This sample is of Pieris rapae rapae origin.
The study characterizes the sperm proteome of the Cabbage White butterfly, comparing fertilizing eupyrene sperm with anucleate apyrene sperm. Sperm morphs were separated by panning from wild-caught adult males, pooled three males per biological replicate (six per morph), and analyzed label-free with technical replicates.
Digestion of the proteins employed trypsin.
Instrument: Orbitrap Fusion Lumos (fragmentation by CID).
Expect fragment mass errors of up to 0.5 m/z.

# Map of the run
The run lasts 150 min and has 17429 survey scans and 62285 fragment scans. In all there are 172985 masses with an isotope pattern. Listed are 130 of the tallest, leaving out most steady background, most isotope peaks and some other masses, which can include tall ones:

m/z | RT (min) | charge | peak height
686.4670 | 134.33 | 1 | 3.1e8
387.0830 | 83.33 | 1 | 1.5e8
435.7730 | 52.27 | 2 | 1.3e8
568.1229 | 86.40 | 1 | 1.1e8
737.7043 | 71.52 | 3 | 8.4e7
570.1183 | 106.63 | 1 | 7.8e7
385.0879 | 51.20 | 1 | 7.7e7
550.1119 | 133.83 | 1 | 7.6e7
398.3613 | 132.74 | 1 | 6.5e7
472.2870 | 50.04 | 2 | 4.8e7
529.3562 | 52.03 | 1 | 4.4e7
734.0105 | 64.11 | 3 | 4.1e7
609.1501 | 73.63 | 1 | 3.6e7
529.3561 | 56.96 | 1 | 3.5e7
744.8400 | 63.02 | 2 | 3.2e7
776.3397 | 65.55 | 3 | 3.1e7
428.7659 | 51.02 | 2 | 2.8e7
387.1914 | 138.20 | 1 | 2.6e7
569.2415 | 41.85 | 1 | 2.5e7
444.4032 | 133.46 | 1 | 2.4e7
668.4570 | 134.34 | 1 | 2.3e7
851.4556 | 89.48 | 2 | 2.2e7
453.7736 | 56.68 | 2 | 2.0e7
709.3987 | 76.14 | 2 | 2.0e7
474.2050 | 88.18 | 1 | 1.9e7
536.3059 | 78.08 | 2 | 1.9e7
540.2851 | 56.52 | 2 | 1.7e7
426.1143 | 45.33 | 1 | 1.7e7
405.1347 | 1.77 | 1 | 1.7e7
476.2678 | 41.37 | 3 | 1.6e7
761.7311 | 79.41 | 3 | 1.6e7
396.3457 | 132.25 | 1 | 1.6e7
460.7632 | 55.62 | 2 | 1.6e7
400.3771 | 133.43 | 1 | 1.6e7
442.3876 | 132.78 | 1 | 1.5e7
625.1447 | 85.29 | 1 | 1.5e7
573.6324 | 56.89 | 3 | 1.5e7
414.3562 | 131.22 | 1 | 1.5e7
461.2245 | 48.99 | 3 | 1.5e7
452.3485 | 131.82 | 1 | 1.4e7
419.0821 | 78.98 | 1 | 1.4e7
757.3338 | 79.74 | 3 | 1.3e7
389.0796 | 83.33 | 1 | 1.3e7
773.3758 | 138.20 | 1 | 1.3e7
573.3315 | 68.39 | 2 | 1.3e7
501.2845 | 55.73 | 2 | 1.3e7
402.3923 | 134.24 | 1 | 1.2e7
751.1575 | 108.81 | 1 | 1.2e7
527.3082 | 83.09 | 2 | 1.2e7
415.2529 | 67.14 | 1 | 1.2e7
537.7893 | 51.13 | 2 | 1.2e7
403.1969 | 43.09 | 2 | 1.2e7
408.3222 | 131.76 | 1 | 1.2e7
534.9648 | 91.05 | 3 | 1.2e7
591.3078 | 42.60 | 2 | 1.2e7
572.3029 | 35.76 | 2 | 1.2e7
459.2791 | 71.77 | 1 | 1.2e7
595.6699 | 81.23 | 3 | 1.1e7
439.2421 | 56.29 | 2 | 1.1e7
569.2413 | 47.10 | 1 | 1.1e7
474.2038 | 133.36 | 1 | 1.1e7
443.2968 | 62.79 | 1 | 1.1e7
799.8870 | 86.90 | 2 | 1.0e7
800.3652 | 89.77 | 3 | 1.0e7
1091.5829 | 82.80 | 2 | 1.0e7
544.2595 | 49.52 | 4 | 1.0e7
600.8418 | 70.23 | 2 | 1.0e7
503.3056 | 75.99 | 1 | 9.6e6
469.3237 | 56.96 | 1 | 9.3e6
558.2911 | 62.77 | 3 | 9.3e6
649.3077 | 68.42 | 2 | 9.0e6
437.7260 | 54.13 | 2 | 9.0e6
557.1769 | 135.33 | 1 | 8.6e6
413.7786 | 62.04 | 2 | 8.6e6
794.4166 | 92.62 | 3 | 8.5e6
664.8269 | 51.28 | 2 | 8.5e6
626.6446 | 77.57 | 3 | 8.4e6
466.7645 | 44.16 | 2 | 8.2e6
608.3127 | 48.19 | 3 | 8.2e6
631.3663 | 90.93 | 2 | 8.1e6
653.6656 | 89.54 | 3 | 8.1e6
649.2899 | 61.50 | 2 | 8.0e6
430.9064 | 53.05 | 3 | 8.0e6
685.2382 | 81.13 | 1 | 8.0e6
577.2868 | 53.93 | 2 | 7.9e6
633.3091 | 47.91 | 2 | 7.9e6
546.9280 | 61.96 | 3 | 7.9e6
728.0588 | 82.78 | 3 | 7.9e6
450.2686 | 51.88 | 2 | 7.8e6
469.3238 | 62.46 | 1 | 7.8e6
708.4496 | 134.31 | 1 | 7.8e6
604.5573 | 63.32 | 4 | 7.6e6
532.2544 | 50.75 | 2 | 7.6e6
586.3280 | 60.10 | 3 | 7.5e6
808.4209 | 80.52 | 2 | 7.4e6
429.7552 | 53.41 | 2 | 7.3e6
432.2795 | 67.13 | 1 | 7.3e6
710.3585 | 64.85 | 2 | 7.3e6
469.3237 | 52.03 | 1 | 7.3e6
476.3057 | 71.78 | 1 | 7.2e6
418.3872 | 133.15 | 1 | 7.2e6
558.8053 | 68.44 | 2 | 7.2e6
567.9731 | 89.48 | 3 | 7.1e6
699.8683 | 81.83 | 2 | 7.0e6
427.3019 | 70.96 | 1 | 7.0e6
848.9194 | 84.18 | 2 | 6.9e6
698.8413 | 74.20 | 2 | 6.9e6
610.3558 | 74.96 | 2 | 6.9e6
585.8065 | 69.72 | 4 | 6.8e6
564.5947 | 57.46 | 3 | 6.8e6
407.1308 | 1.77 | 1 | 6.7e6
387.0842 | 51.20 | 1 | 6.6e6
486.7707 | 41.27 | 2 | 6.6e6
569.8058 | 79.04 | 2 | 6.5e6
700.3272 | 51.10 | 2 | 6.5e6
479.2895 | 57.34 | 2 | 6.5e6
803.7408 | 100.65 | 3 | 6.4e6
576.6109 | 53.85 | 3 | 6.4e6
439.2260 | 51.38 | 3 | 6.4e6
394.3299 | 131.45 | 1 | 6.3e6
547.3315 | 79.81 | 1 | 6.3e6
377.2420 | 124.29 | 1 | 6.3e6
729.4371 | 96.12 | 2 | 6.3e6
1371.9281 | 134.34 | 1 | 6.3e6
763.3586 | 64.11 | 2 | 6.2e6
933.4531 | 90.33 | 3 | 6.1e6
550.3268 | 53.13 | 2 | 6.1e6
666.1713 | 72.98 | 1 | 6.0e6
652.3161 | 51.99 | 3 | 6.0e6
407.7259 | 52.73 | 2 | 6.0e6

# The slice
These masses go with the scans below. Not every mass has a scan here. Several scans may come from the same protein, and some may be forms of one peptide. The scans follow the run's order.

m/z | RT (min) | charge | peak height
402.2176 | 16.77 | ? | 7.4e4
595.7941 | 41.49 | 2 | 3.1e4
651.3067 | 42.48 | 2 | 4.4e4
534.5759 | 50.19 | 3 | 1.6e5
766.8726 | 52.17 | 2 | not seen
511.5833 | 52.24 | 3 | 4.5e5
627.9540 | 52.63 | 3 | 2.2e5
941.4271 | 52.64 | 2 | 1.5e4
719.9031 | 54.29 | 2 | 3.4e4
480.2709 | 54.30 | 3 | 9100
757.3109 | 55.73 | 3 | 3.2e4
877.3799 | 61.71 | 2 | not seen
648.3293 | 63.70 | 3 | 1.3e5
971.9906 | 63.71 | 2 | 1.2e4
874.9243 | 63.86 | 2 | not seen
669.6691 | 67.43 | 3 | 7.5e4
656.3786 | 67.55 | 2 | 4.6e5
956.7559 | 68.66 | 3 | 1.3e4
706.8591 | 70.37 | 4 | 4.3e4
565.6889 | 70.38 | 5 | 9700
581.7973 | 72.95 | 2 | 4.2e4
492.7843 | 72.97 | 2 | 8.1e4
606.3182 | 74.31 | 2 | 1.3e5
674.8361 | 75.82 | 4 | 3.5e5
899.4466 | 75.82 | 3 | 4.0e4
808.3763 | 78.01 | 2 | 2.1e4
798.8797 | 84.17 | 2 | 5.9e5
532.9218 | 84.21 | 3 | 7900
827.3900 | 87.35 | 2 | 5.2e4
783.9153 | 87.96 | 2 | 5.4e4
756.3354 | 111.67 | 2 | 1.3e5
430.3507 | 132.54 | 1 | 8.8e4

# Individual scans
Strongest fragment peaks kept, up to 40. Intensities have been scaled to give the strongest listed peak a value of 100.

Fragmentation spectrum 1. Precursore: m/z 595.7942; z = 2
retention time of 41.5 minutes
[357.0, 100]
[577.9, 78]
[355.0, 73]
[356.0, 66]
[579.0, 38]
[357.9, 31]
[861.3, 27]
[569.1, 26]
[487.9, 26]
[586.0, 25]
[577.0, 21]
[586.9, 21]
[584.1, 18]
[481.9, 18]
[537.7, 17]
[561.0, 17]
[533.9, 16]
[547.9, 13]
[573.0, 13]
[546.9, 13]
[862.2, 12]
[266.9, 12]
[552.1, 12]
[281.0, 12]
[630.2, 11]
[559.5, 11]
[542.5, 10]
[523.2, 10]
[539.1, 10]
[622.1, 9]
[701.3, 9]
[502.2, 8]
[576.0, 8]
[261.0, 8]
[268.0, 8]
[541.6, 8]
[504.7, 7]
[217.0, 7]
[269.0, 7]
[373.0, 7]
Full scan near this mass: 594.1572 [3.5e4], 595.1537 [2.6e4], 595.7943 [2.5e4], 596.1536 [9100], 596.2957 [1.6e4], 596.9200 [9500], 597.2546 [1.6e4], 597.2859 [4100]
ID: SEIC[Carbamidomethyl]AGAQLNK
ID confidence: 99%
Assignments: y(2) = 261.0 | y(4) = 502.2 | y(5) = 573.0 | y(6) = 630.2 | y(7) = 701.3 | y(8) = 861.3 | y(9)^2+ = 487.9 | y(10)^2+ = 552.1 | b(2) = 217.0 | b(5) = 561.0 | y(3)-NH3 = 357.0 | y(3)-NH3 13C = 357.9 | y(8) 13C = 862.2

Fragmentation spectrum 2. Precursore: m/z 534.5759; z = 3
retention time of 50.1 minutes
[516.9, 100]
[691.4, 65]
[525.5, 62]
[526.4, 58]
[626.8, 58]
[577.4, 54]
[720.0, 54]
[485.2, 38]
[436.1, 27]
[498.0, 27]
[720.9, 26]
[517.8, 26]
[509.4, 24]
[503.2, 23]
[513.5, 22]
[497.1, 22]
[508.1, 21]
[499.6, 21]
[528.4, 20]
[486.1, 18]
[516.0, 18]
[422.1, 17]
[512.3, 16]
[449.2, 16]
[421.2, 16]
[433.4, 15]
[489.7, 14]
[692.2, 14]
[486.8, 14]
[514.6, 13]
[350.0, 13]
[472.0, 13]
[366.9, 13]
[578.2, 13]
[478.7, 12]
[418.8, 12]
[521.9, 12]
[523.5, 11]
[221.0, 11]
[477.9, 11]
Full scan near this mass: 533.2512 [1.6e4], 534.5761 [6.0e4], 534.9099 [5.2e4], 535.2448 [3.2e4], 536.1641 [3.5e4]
ID: YGEVC[Carbamidomethyl]PANWHPGSK
ID confidence: 90%
Assignments: y(5) = 525.5 | y(9)^2+ = 497.1 | y(10)^2+ = 577.4 | y(11)^2+ = 626.8 | y(12)^2+ = 691.4 | y(13)^2+ = 720.0 | b(2) = 221.0 | b(3) = 350.0 | b(4) = 449.2

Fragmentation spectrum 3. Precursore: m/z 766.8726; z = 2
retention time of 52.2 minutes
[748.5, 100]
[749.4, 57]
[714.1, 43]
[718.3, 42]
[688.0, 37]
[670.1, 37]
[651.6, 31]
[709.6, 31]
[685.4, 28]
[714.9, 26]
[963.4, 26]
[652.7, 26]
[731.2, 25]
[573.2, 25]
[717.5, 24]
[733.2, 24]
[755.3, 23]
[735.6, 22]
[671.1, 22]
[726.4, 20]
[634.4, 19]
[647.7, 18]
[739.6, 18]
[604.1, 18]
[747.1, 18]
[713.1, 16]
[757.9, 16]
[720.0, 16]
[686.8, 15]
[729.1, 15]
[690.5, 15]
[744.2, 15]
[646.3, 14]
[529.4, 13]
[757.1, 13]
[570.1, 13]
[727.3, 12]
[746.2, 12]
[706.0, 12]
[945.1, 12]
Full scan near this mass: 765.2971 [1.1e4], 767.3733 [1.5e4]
ID: YYNEFKDEVVAR
ID confidence: 99%
Assignments: y(5) = 573.2 | y(6) = 688.0 | y(8) = 963.4 | y(11)^2+ = 685.4 | b(4) = 570.1 | precursor-H2O^2+ = 757.9

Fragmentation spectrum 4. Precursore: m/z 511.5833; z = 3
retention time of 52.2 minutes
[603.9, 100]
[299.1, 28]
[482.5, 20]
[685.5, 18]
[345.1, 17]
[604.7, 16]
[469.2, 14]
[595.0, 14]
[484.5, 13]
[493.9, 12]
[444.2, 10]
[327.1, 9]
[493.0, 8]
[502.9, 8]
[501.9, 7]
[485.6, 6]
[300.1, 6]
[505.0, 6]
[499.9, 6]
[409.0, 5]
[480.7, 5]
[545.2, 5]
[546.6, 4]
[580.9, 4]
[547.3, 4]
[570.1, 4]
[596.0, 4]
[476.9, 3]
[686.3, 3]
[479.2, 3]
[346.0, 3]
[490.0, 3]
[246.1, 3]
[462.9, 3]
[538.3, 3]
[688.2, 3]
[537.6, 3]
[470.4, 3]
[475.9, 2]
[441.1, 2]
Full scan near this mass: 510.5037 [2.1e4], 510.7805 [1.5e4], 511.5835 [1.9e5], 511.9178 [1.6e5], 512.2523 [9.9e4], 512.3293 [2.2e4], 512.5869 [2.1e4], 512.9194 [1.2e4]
Same neutral mass as scan 3, at another charge and at about the same time. Shared peaks include that scan's b(4), y(6) and y(11)^2+.
ID: YYNEFKDEVVAR
ID confidence: 99%
Assignments: y(2) = 246.1 | y(3) = 345.1 | y(4) = 444.2 | y(6) = 688.2 | y(8)^2+ = 482.5 | y(10)^2+ = 603.9 | y(11)^2+ = 685.5 | b(2) = 327.1 | b(3) = 441.1 | b(4) = 570.1 | b(7)^2+ = 480.7 | b(8)^2+ = 545.2 | a(2) = 299.1 | b(9)^2+ or y(10)-H2O^2+ = 595.0

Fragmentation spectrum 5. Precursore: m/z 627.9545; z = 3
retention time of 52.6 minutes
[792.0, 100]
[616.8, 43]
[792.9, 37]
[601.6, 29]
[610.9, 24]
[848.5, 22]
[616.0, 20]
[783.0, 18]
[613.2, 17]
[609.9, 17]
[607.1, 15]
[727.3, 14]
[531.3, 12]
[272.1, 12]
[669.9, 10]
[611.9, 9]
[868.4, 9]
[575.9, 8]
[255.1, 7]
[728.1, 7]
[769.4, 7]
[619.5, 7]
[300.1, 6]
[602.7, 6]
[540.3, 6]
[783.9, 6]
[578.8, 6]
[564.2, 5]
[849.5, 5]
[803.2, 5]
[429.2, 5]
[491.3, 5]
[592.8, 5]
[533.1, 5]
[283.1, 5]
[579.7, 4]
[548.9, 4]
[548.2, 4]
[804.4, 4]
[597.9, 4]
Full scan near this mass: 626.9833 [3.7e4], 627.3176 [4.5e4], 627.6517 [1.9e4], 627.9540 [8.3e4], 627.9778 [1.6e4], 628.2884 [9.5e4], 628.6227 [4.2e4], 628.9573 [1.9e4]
ID: WLEDNQDVDAEEYKK
ID confidence: 99%
Assignments: y(8)^2+ = 491.3 | y(9)^2+ = 548.9 | y(10)^2+ = 613.2 | y(11)^2+ = 669.9 | y(12)^2+ = 727.3 | y(13)^2+ = 792.0 | y(14)^2+ = 848.5 | b(2) = 300.1 | b(3) = 429.2 | b(14)^2+ = 868.4 | y(13)-H2O^2+ = 783.0 | b(6)-NH3 = 769.4 | a(2) = 272.1

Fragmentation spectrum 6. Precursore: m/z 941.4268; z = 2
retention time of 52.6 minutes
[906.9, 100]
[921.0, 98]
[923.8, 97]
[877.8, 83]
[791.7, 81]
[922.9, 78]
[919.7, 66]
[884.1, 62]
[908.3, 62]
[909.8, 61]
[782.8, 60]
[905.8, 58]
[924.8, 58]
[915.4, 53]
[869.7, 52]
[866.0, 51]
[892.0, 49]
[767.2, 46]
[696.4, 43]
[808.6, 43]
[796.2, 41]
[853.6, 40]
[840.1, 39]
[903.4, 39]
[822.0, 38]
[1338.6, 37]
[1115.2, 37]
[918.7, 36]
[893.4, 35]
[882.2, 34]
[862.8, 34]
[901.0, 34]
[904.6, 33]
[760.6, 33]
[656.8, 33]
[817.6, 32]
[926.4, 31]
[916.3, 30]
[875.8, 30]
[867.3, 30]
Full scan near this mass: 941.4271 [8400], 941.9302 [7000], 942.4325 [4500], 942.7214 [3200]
ID: WLEDNQDVDAEEYKK
ID confidence: 90%
Assignments: y(5) = 696.4 | y(6) = 767.2 | y(7) = 882.2 | y(11) = 1338.6

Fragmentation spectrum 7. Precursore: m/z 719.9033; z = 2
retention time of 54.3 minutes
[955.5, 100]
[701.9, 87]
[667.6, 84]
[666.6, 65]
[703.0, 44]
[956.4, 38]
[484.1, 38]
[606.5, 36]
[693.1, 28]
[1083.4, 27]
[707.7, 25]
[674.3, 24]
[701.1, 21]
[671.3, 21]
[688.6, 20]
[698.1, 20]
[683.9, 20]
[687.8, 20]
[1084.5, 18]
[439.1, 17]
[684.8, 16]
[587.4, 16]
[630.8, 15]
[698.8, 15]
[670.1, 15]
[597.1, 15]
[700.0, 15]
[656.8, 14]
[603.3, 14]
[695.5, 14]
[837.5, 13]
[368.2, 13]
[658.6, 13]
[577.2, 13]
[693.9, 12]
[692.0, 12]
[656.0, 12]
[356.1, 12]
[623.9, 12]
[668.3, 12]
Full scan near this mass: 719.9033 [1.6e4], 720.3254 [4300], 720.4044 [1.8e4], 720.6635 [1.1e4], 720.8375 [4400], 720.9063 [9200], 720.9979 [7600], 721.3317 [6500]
ID: AGVQGAPALAASAQVK
ID confidence: 90%
Assignments: y(6) = 603.3 | y(7) = 674.3 | y(10) = 955.5 | y(12) = 1083.4 | y(13)^2+ = 606.5 | y(14)^2+ = 656.0 | b(4) = 356.1 | b(6) = 484.1 | y(10) 13C = 956.4 | y(12) 13C = 1084.5

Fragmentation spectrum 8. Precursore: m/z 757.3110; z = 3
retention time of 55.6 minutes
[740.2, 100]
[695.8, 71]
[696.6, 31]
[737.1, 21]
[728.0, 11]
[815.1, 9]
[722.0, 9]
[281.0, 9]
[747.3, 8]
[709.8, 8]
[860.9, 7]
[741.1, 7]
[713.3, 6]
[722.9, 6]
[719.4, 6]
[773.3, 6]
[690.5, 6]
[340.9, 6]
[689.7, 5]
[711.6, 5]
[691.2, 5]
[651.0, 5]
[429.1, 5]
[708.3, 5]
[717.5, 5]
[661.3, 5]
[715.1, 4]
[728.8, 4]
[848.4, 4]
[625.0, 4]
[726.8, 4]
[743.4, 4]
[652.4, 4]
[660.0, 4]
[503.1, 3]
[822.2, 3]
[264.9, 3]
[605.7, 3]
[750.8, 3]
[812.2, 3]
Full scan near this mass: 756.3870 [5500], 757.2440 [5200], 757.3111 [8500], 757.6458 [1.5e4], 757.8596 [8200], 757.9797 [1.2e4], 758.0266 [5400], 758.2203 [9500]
ID: unidentified

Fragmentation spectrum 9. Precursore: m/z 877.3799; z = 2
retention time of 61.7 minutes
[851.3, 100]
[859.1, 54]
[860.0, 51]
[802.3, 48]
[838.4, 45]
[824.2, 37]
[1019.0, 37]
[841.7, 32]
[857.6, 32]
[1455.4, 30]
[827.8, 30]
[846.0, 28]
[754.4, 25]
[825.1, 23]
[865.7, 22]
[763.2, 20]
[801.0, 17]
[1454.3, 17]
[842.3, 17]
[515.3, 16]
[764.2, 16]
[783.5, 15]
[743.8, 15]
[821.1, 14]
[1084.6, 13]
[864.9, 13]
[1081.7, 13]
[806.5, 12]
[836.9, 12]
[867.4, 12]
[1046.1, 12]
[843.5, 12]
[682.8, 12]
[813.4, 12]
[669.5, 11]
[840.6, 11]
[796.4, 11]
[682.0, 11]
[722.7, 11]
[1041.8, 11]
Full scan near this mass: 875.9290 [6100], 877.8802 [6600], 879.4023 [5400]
ID: WLEDNQDVDAEEYK
ID confidence: 55%
Runners-up: anything else (prob. 45%)
Assignments: y(6) = 754.4

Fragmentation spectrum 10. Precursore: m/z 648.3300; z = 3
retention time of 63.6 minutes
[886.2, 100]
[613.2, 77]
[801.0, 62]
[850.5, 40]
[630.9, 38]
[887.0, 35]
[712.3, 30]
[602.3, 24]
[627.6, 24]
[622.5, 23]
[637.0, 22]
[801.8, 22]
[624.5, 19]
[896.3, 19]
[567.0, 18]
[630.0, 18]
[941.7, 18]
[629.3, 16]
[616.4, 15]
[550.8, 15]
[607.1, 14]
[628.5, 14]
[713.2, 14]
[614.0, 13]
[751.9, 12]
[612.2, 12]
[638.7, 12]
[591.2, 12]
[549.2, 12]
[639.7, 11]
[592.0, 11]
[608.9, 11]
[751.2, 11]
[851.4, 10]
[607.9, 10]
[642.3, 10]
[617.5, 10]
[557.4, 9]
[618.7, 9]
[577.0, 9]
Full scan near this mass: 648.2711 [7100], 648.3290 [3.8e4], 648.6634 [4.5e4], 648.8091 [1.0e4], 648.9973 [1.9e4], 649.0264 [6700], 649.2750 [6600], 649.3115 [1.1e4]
ID: ATAVVNGEFKDVSLSDYK
ID confidence: 90%
Assignments: y(6) = 712.3 | y(14)^2+ = 801.0 | y(15)^2+ = 850.5 | y(16)^2+ = 886.2 | b(7) = 613.2 | b(11)^2+ = 567.0 | b(12)^2+ = 616.4 | b(7) 13C = 614.0 | y(6) 13C = 713.2

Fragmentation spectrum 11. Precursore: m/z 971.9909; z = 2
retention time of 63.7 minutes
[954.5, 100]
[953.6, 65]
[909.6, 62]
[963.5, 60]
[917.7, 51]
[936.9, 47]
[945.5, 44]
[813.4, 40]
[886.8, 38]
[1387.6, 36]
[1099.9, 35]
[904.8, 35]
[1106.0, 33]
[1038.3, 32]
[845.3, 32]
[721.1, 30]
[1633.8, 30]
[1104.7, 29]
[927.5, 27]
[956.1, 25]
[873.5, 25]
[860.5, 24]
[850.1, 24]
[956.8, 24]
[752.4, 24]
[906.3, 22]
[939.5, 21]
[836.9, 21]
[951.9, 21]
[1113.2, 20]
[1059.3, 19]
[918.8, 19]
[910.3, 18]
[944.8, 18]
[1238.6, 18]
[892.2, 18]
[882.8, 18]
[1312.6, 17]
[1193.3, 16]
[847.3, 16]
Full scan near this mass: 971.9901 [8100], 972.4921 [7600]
ID: ATAVVNGEFKDVSLSDYK
ID confidence: 60%
Runners-up: anything else (prob. 40%)
Assignments: y(12) = 1387.6 | y(17)^2+ = 936.9 | b(16) = 1633.8 | y(11)-H2O = 1312.6 | y(17)-H2O^2+ = 927.5

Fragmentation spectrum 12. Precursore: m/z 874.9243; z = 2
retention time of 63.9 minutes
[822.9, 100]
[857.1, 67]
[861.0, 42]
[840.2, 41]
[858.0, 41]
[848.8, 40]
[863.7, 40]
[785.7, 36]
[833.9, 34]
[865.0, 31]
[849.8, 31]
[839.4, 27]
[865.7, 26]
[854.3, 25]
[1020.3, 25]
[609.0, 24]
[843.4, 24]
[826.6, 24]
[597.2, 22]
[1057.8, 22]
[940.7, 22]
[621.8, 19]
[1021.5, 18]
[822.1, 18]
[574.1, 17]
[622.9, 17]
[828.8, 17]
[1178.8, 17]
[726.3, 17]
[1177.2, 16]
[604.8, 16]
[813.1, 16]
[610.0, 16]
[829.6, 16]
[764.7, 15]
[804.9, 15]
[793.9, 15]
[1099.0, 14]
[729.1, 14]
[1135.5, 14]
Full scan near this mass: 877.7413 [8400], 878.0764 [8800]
ID: [Carbamidomethyl]-NQLTTNPENTVFDAK
ID confidence: 20%
Runners-up: QLRESDNMSVLEEAK (prob. 10%); anything else (prob. 70%)
Assignments (top candidate): y(9) = 1020.3 | b(6) = 729.1 | b(5)-H2O = 597.2 | precursor-H2O^2+ = 865.7

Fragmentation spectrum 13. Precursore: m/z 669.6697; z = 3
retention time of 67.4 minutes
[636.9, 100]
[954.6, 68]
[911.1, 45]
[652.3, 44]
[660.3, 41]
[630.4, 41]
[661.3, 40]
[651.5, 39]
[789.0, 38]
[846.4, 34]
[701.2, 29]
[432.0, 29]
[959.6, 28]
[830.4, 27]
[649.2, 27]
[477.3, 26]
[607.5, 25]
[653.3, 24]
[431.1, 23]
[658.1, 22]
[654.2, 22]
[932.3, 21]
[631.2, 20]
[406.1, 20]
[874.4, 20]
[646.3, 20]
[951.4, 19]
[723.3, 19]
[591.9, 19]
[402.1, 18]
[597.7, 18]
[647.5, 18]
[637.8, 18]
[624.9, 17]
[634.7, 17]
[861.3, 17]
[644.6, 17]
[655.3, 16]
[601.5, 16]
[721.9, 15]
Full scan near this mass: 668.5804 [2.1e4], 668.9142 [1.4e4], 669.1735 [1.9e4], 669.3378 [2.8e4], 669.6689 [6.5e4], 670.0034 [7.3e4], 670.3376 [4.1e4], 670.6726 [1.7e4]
ID: VSEDEKTKMEEAIDAAIK
ID confidence: 99%
Assignments: y(4) = 402.1 | y(6) = 630.4 | y(7) = 701.2 | y(8) = 830.4 | y(9) = 959.6 | y(12)^2+ = 660.3 | y(14)^2+ = 789.0 | y(15)^2+ = 846.4 | y(16)^2+ = 911.1 | y(17)^2+ = 954.6 | y(17)^3+ = 636.9 | b(4) = 431.1 | b(16)^2+ = 874.4 | y(6) 13C = 631.2

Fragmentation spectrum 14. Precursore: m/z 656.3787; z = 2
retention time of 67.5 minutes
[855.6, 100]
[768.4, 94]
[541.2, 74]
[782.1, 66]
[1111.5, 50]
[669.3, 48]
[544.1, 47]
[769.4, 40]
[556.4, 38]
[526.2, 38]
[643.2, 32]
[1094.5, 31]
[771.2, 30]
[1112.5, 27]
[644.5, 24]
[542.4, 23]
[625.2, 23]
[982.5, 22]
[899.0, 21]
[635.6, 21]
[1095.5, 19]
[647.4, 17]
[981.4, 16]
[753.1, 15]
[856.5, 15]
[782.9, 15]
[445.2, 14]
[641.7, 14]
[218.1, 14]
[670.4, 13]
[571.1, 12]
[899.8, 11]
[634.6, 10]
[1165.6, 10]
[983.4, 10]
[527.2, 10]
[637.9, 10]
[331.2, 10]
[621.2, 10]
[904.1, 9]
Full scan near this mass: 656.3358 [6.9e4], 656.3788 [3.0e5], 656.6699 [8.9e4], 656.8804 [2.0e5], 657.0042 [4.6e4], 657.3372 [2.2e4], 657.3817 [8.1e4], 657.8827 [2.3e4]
ID: TVEDVVQPIIAK
ID confidence: 99%
Assignments: y(2) = 218.1 | y(3) = 331.2 | y(5) = 541.2 | y(6) = 669.3 | y(7) = 768.4 | y(9) = 982.5 | y(10) = 1111.5 | y(10)^2+ = 556.4 | b(4) = 445.2 | b(5) = 544.1 | b(6) = 643.2 | b(7) = 771.2 | b(9) = 981.4 | b(10) = 1094.5 | b(11) = 1165.6 | b(5)-H2O = 526.2 | b(6)-H2O = 625.2 | precursor-H2O^2+ = 647.4 | b(5)-H2O 13C = 527.2 | y(5) 13C = 542.4 | y(6) 13C = 670.4 | y(7) 13C = 769.4 | y(9) 13C = 983.4 | b(10) 13C = 1095.5 | y(10) 13C = 1112.5

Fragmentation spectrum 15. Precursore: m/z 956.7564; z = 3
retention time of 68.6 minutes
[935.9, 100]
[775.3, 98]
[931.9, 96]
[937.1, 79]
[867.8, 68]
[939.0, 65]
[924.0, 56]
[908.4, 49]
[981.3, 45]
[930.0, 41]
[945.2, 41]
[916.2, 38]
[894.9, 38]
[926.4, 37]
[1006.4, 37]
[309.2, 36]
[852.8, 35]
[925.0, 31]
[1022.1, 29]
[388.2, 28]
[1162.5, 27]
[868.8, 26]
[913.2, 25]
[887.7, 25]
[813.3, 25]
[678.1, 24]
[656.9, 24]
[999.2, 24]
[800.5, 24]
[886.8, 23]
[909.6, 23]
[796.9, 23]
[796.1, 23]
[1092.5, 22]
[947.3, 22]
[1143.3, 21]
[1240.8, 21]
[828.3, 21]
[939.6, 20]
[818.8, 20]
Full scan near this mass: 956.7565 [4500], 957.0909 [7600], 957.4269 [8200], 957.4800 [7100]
ID: LGEYNTETNPDC[Carbamidomethyl]QLQVC[Carbamidomethyl]APPYQDR
ID confidence: 60%
Runners-up: anything else (prob. 40%)
Assignments: y(6) = 775.3 | y(6)^2+ = 388.2 | y(8) = 1006.4 | y(15)^2+ = 924.0 | y(16)^2+ = 981.3 | b(8) = 908.4 | b(14)^2+ = 818.8 | b(16)^2+ = 931.9 | y(7)-H2O = 828.3 | b(6) or y(5) = 678.1

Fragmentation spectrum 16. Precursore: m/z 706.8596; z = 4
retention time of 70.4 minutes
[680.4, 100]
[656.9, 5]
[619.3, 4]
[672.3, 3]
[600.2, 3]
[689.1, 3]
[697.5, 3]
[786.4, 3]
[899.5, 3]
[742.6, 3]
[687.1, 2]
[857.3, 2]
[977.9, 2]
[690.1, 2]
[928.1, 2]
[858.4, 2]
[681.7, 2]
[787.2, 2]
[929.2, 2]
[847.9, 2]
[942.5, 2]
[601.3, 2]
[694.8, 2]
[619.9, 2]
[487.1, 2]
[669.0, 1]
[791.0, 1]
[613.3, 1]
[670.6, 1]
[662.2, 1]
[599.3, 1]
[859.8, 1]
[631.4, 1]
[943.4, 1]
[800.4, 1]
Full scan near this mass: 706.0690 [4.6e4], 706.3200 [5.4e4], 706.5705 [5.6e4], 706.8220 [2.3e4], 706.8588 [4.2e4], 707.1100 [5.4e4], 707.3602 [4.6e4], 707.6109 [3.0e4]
ID: KIGC[Carbamidomethyl]EVIAASTDSHFTHLAWINTPR
ID confidence: 99%
Assignments: y(5) = 600.2 | y(6) = 786.4 | y(7) = 857.3 | y(24)^3+ = 899.5 | b(6) = 687.1 | b(19)^3+ = 680.4 | y(5) 13C = 601.3 | y(6) 13C = 787.2

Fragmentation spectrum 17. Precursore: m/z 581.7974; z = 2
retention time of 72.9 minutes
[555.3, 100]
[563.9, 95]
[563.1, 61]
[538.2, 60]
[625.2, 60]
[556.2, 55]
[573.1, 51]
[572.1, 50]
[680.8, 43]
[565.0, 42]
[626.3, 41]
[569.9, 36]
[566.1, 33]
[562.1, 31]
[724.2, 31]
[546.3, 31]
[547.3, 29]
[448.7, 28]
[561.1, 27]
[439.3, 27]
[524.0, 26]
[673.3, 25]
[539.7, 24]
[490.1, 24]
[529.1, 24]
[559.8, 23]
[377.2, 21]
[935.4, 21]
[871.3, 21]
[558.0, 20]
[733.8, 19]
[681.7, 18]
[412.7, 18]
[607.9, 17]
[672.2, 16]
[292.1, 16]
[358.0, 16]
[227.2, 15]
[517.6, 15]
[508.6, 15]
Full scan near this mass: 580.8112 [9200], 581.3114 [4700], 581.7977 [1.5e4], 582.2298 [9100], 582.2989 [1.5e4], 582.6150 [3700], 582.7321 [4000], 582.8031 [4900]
ID: GYAFVTFTTR
ID confidence: 99%
Assignments: y(3) = 377.2 | y(4) = 524.0 | y(5) = 625.2 | y(6) = 724.2 | y(7) = 871.3 | b(3) = 292.1 | b(4) = 439.3 | b(5) = 538.2

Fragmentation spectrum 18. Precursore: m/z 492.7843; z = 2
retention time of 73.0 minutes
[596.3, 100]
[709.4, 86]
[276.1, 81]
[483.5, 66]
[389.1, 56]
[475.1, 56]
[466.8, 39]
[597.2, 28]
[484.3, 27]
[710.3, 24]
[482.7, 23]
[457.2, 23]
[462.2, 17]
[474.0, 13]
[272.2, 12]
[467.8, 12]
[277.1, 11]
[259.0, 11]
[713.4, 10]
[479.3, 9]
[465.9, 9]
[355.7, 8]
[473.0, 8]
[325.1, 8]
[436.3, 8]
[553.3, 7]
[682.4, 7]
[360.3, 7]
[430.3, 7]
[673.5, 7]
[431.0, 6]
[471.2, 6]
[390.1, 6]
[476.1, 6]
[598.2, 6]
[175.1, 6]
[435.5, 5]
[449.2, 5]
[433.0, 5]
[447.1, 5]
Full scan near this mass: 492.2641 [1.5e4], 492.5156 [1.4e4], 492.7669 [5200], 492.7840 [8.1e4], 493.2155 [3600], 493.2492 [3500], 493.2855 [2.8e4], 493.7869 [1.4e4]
ID: FQLPNLPR
ID confidence: 55%
Runners-up: anything else (prob. 45%)
Assignments: y(1) = 175.1 | y(2) = 272.2 | y(5) = 596.3 | y(6) = 709.4 | y(6)^2+ = 355.7 | b(2) = 276.1 | b(3) = 389.1 | b(6) = 713.4 | b(2)-NH3 = 259.0 | precursor-H2O^2+ = 483.5 | b(3) 13C = 390.1 | y(5) 13C = 597.2 | y(6) 13C = 710.3

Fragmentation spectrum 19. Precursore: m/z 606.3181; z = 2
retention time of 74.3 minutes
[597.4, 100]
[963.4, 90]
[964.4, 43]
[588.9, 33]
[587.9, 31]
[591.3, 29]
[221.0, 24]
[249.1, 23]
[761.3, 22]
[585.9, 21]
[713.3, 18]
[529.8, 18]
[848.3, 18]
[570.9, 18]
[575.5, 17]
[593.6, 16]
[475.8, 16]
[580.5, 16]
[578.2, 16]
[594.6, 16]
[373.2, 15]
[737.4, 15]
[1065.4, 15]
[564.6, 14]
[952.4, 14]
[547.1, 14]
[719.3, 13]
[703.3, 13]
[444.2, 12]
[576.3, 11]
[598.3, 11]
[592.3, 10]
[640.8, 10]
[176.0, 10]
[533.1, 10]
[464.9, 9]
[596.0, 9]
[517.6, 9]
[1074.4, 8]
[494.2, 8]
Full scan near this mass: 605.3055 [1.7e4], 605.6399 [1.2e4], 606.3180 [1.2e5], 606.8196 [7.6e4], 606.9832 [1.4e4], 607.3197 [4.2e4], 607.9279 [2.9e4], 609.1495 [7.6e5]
ID: FTDEQFALLK
ID confidence: 99%
Assignments: y(3) = 373.2 | y(4) = 444.2 | y(5) = 591.3 | y(6) = 719.3 | y(7) = 848.3 | y(8) = 963.4 | b(2) = 249.1 | b(8) = 952.4 | b(9) = 1065.4 | a(2) = 221.0 | precursor-H2O^2+ = 597.4 | y(5) 13C = 592.3 | y(8) 13C = 964.4

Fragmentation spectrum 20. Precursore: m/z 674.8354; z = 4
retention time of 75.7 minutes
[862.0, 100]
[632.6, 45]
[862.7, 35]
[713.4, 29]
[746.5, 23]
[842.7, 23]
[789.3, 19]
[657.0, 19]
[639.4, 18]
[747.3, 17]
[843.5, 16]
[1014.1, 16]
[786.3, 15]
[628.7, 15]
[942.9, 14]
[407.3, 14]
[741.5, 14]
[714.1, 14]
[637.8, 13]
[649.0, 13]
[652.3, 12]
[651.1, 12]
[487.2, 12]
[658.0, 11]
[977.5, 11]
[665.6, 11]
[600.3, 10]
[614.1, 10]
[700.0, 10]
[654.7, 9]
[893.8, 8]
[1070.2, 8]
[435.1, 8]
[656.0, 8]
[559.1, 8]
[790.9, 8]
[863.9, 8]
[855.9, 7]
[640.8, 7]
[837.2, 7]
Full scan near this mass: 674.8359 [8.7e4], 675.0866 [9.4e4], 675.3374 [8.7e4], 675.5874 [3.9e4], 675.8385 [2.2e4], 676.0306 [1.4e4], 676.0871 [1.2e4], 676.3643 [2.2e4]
Compared with scan 16, this peptide measures about 128.10 Da lighter. The peaks in common include scan 16's y(5) and y(6). Moved by the same mass, divided by the ion's charge: scan 16's b(6) to 559.1 (b(5) here), b(19)^3+ to 637.8 (b(18)^3+ here).
ID: IGC[Carbamidomethyl]EVIAASTDSHFTHLAWINTPR
ID confidence: 99%
Assignments: y(4) = 487.2 | y(5) = 600.3 | y(6) = 786.3 | y(17)^2+ = 977.5 | y(17)^3+ = 652.3 | y(23)^3+ = 862.0 | b(5) = 559.1 | b(17)^3+ = 614.1 | b(18)^3+ = 637.8 | b(19)^3+ = 700.0

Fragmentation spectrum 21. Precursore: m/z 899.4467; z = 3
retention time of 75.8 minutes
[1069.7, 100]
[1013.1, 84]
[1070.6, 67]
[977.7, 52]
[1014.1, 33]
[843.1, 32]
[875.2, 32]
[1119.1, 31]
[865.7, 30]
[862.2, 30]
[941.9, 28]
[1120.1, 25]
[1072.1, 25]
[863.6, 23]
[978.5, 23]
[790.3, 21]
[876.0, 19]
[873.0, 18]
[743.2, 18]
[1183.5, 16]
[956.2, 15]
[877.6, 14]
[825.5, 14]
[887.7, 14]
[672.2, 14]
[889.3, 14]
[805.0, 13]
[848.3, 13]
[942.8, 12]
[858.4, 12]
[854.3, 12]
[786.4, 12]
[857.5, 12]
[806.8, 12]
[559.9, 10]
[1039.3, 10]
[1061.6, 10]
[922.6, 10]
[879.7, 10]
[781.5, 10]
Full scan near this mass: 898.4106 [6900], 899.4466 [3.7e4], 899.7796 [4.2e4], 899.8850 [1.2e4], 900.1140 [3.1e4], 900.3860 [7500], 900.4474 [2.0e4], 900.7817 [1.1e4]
The same neutral mass as scan 20, at another charge and at about the same time. The peaks in common include that scan's y(6), y(17)^2+ and y(23)^3+.
ID: IGC[Carbamidomethyl]EVIAASTDSHFTHLAWINTPR
ID confidence: 90%
Assignments: y(6) = 786.4 | y(7) = 857.5 | y(13)^2+ = 790.3 | y(14)^2+ = 848.3 | y(16)^2+ = 941.9 | y(17)^2+ = 977.7 | y(18)^2+ = 1013.1 | y(19)^2+ = 1069.7 | y(20)^2+ = 1119.1 | y(21)^2+ = 1183.5 | y(22)^3+ = 843.1 | y(23)^3+ = 862.2 | b(6) = 672.2 | b(7) = 743.2 | b(18)^2+ = 956.2

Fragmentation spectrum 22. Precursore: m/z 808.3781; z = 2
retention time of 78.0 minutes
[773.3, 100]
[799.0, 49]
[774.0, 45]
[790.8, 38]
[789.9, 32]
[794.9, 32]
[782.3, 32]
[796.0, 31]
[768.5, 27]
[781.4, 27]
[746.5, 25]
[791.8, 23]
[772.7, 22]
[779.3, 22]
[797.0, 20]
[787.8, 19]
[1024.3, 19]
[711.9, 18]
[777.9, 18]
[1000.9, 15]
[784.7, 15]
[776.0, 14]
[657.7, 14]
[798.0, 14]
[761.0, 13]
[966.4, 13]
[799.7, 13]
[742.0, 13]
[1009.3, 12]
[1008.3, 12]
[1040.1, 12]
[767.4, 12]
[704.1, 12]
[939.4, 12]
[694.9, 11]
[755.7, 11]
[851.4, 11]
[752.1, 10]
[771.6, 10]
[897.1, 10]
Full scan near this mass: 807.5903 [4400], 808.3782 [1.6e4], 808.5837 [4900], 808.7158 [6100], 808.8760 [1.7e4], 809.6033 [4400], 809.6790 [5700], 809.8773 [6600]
ID: ASC[Carbamidomethyl]TGMNLTDLSAFK
ID confidence: 60%
Runners-up: anything else (prob. 40%)
Assignments: y(7) = 781.4 | y(14)^2+ = 773.3 | precursor-H2O^2+ = 799.0

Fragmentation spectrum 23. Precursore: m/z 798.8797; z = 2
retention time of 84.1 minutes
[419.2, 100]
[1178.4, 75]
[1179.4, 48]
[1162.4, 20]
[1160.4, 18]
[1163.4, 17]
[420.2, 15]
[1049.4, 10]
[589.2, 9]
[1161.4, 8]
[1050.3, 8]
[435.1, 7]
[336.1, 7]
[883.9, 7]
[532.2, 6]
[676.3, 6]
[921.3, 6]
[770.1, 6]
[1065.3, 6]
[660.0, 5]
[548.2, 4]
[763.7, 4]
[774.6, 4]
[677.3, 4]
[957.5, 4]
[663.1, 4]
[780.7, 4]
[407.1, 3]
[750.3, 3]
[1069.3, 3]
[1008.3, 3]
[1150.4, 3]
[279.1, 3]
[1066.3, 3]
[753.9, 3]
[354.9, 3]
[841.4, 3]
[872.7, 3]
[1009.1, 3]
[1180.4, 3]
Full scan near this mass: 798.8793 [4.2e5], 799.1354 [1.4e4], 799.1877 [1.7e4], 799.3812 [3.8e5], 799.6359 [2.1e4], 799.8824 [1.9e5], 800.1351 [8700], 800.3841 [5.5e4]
ID: DYGVLDEESGIPFR
ID confidence: 99%
Assignments: y(3) = 419.2 | y(4) = 532.2 | y(5) = 589.2 | y(6) = 676.3 | y(9) = 1049.4 | y(10) = 1162.4 | b(2) = 279.1 | b(3) = 336.1 | b(4) = 435.1 | b(5) = 548.2 | b(6) = 663.1 | b(8) = 921.3 | b(9) = 1008.3 | b(10) = 1065.3 | b(11) = 1178.4 | b(11)-H2O = 1160.4 | a(4) = 407.1 | a(11) = 1150.4 | y(3) 13C = 420.2 | y(9) 13C = 1050.3 | b(10) 13C = 1066.3 | b(11)-H2O 13C = 1161.4 | y(10) 13C = 1163.4 | b(11) 13C = 1179.4

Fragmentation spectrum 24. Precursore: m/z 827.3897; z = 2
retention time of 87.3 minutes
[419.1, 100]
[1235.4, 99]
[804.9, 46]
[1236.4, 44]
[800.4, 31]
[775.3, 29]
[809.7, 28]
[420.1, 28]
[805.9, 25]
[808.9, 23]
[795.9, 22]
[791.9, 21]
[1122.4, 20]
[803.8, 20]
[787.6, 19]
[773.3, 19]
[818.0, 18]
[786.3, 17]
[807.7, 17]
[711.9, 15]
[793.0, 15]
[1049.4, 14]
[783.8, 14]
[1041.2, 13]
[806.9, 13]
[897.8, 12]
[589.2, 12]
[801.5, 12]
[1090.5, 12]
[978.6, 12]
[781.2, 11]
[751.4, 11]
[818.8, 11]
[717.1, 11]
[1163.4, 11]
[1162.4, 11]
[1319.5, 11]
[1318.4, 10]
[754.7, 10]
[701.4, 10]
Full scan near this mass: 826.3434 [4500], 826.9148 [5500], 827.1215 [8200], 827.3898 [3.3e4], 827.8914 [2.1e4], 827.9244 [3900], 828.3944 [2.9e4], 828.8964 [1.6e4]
Against scan 23, the neutral mass is about 57.02 Da heavier. Recurring here: that scan's y(3), y(5), y(9) and y(10). Shifted by that mass: that scan's b(10) to 1122.4, b(11) to 1235.4.
ID: [Carbamidomethyl]-DYGVLDEESGIPFR
ID confidence: 70%
Runners-up: anything else (prob. 30%)
Assignments: y(3) = 419.1 | y(5) = 589.2 | y(9) = 1049.4 | y(10) = 1162.4 | y(12) = 1318.4 | b(10) = 1122.4 | b(11) = 1235.4 | y(3) 13C = 420.1 | b(11) 13C = 1236.4 | y(12) 13C = 1319.5

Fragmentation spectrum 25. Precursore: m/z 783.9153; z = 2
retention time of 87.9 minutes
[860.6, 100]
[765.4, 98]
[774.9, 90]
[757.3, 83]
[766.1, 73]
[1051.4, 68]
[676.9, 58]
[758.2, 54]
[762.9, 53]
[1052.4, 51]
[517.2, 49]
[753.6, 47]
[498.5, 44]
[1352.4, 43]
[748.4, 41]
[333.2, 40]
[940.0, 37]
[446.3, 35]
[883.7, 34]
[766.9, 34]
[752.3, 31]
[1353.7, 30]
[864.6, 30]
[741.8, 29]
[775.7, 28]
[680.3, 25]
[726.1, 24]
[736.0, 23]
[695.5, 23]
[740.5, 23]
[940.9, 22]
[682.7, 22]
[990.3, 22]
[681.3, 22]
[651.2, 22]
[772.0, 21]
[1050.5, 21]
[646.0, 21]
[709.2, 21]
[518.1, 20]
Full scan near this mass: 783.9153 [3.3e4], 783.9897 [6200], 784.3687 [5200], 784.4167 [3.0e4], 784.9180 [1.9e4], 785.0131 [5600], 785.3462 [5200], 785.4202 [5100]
ID: TLTTVEELYALADK
ID confidence: 99%
Assignments: y(3) = 333.2 | y(4) = 446.3 | y(5) = 517.2 | y(6) = 680.3 | y(9) = 1051.4 | y(12) = 1352.4 | y(12)^2+ = 676.9 | b(9) = 1050.5 | precursor-H2O^2+ = 774.9 | y(5) 13C = 518.1 | y(9) 13C = 1052.4

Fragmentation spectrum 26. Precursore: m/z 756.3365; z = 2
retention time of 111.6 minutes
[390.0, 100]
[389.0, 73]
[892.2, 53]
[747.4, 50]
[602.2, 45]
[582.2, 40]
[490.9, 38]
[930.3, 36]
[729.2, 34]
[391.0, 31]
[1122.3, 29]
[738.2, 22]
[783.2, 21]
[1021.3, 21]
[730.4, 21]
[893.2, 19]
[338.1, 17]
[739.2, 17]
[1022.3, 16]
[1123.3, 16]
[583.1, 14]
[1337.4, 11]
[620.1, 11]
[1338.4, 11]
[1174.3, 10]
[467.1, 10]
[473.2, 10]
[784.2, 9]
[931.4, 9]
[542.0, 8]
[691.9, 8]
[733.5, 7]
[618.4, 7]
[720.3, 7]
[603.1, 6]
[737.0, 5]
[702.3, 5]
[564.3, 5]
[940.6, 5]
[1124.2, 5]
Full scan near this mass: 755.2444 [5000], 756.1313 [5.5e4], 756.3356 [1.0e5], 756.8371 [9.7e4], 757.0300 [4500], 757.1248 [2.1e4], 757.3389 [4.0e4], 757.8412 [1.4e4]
ID: [Acetyl]-SFLTEYFDEYR
ID confidence: 99%
Assignments: y(2) = 338.1 | y(3) = 467.1 | y(4) = 582.2 | y(5) = 729.2 | y(6) = 892.2 | y(7) = 1021.3 | y(8) = 1122.3 | y(9)^2+ = 618.4 | y(10)^2+ = 691.9 | b(3) = 390.0 | b(4) = 490.9 | b(5) = 620.1 | b(6) = 783.2 | b(7) = 930.3 | b(9) = 1174.3 | b(10) = 1337.4 | b(4)-H2O = 473.2 | b(5)-H2O = 602.2 | precursor-H2O^2+ = 747.4 | b(3) 13C = 391.0 | y(4) 13C = 583.1 | b(5)-H2O 13C = 603.1 | b(6) 13C = 784.2 | y(6) 13C = 893.2 | b(7) 13C = 931.4 | y(7) 13C = 1022.3 | y(8) 13C = 1123.3 | b(10) 13C = 1338.4

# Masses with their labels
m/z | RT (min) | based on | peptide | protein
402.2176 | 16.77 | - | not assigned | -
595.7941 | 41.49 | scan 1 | SEIC[Carbamidomethyl]AGAQLNK | Peptidase S1 domain-containing protein (A0A9P0TXV1)
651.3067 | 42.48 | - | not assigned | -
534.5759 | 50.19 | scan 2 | YGEVC[Carbamidomethyl]PANWHPGSK | thioredoxin-dependent peroxiredoxin (A0A9P0SL20)
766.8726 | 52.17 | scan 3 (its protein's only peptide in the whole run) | YYNEFKDEVVAR | Uncharacterized protein (A0A9P0T6T1) (rests on one peptide)
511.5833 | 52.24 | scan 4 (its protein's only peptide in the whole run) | YYNEFKDEVVAR | Uncharacterized protein (A0A9P0T6T1) (rests on one peptide)
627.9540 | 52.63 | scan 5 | WLEDNQDVDAEEYKK | Uncharacterized protein (A0A9P0XI18)
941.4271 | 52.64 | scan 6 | WLEDNQDVDAEEYKK | Uncharacterized protein (A0A9P0XI18)
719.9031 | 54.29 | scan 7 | AGVQGAPALAASAQVK | RRM domain-containing protein (A0A9P0T8A6)
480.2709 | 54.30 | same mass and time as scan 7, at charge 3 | AGVQGAPALAASAQVK | RRM domain-containing protein (A0A9P0T8A6)
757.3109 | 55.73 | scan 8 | not assigned | -
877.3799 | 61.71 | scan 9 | WLEDNQDVDAEEYK (uncertain) | Uncharacterized protein (A0A9P0XI18), if the peptide is right
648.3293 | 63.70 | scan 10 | ATAVVNGEFKDVSLSDYK | thioredoxin-dependent peroxiredoxin (A0A9P0SL20)
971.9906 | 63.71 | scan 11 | ATAVVNGEFKDVSLSDYK (uncertain) | thioredoxin-dependent peroxiredoxin (A0A9P0SL20), if the peptide is right
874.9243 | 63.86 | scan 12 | [Carbamidomethyl]-NQLTTNPENTVFDAK (only a guess) | Uncharacterized protein (A0A9P0XI18), if the peptide is right
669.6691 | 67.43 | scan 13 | VSEDEKTKMEEAIDAAIK | Uncharacterized protein (A0A9P0XI18)
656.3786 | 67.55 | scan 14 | TVEDVVQPIIAK | Uncharacterized protein (A0A9P0XI18)
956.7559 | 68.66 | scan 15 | LGEYNTETNPDC[Carbamidomethyl]QLQVC[Carbamidomethyl]APPYQDR (uncertain) | Peptidase S1 domain-containing protein (A0A9P0TXV1), if the peptide is right
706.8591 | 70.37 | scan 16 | KIGC[Carbamidomethyl]EVIAASTDSHFTHLAWINTPR | thioredoxin-dependent peroxiredoxin (A0A9P0SL20)
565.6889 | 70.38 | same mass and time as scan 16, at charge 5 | KIGC[Carbamidomethyl]EVIAASTDSHFTHLAWINTPR | thioredoxin-dependent peroxiredoxin (A0A9P0SL20)
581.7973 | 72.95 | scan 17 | GYAFVTFTTR | RRM domain-containing protein (A0A9P0T8A6)
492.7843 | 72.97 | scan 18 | FQLPNLPR (uncertain) | Uncharacterized protein (A0A821TCQ2), if the peptide is right
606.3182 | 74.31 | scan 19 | FTDEQFALLK | Uncharacterized protein (A0A821TCQ2)
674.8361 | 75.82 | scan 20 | IGC[Carbamidomethyl]EVIAASTDSHFTHLAWINTPR | thioredoxin-dependent peroxiredoxin (A0A9P0SL20)
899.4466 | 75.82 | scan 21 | IGC[Carbamidomethyl]EVIAASTDSHFTHLAWINTPR | thioredoxin-dependent peroxiredoxin (A0A9P0SL20)
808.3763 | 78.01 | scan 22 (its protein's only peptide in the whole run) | ASC[Carbamidomethyl]TGMNLTDLSAFK (uncertain) | Leucine-rich repeat-containing protein 23 (A0A821RV40), if the peptide is right (rests on one peptide)
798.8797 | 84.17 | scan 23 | DYGVLDEESGIPFR | thioredoxin-dependent peroxiredoxin (A0A9P0SL20)
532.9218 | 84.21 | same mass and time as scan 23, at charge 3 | DYGVLDEESGIPFR | thioredoxin-dependent peroxiredoxin (A0A9P0SL20)
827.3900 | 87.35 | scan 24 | [Carbamidomethyl]-DYGVLDEESGIPFR (uncertain) | thioredoxin-dependent peroxiredoxin (A0A9P0SL20), if the peptide is right
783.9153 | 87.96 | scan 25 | TLTTVEELYALADK | Uncharacterized protein (A0A821TCQ2)
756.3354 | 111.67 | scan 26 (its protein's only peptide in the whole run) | [Acetyl]-SFLTEYFDEYR | Uncharacterized protein (A0A9P0TQX2) (rests on one peptide)
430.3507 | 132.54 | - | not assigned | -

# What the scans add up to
- Scans 2, 10, 16, 20, 21 and 23: 5 peptides of thioredoxin-dependent peroxiredoxin (PIBRA_LOCUS486, A0A9P0SL20, Pieris brassicae). These scans cover residues 52-69, 102-126, 149-162 and 203-216 of its 233 residues. Scans 11 and 24 may belong here too.
- Scans 5, 6, 13 and 14: 3 peptides of Uncharacterized protein (PIBRA_LOCUS11262, A0A9P0XI18, Pieris brassicae). These scans cover residues 584-616 and 620-631 of its 654 residues. Scans 9 and 12 may belong here too.
- Scans 7 and 17: 2 peptides of RRM domain-containing protein (PIBRA_LOCUS2342, A0A9P0T8A6, Pieris brassicae). These scans cover residues 145-160 and 245-254 of its 640 residues.
- Scans 19 and 25: 2 peptides of Uncharacterized protein (PMACD_LOCUS8715, A0A821TCQ2, Pieris macdunnoughi). These scans cover residues 212-221 and 232-245 of its 252 residues. Scan 18 may belong here too.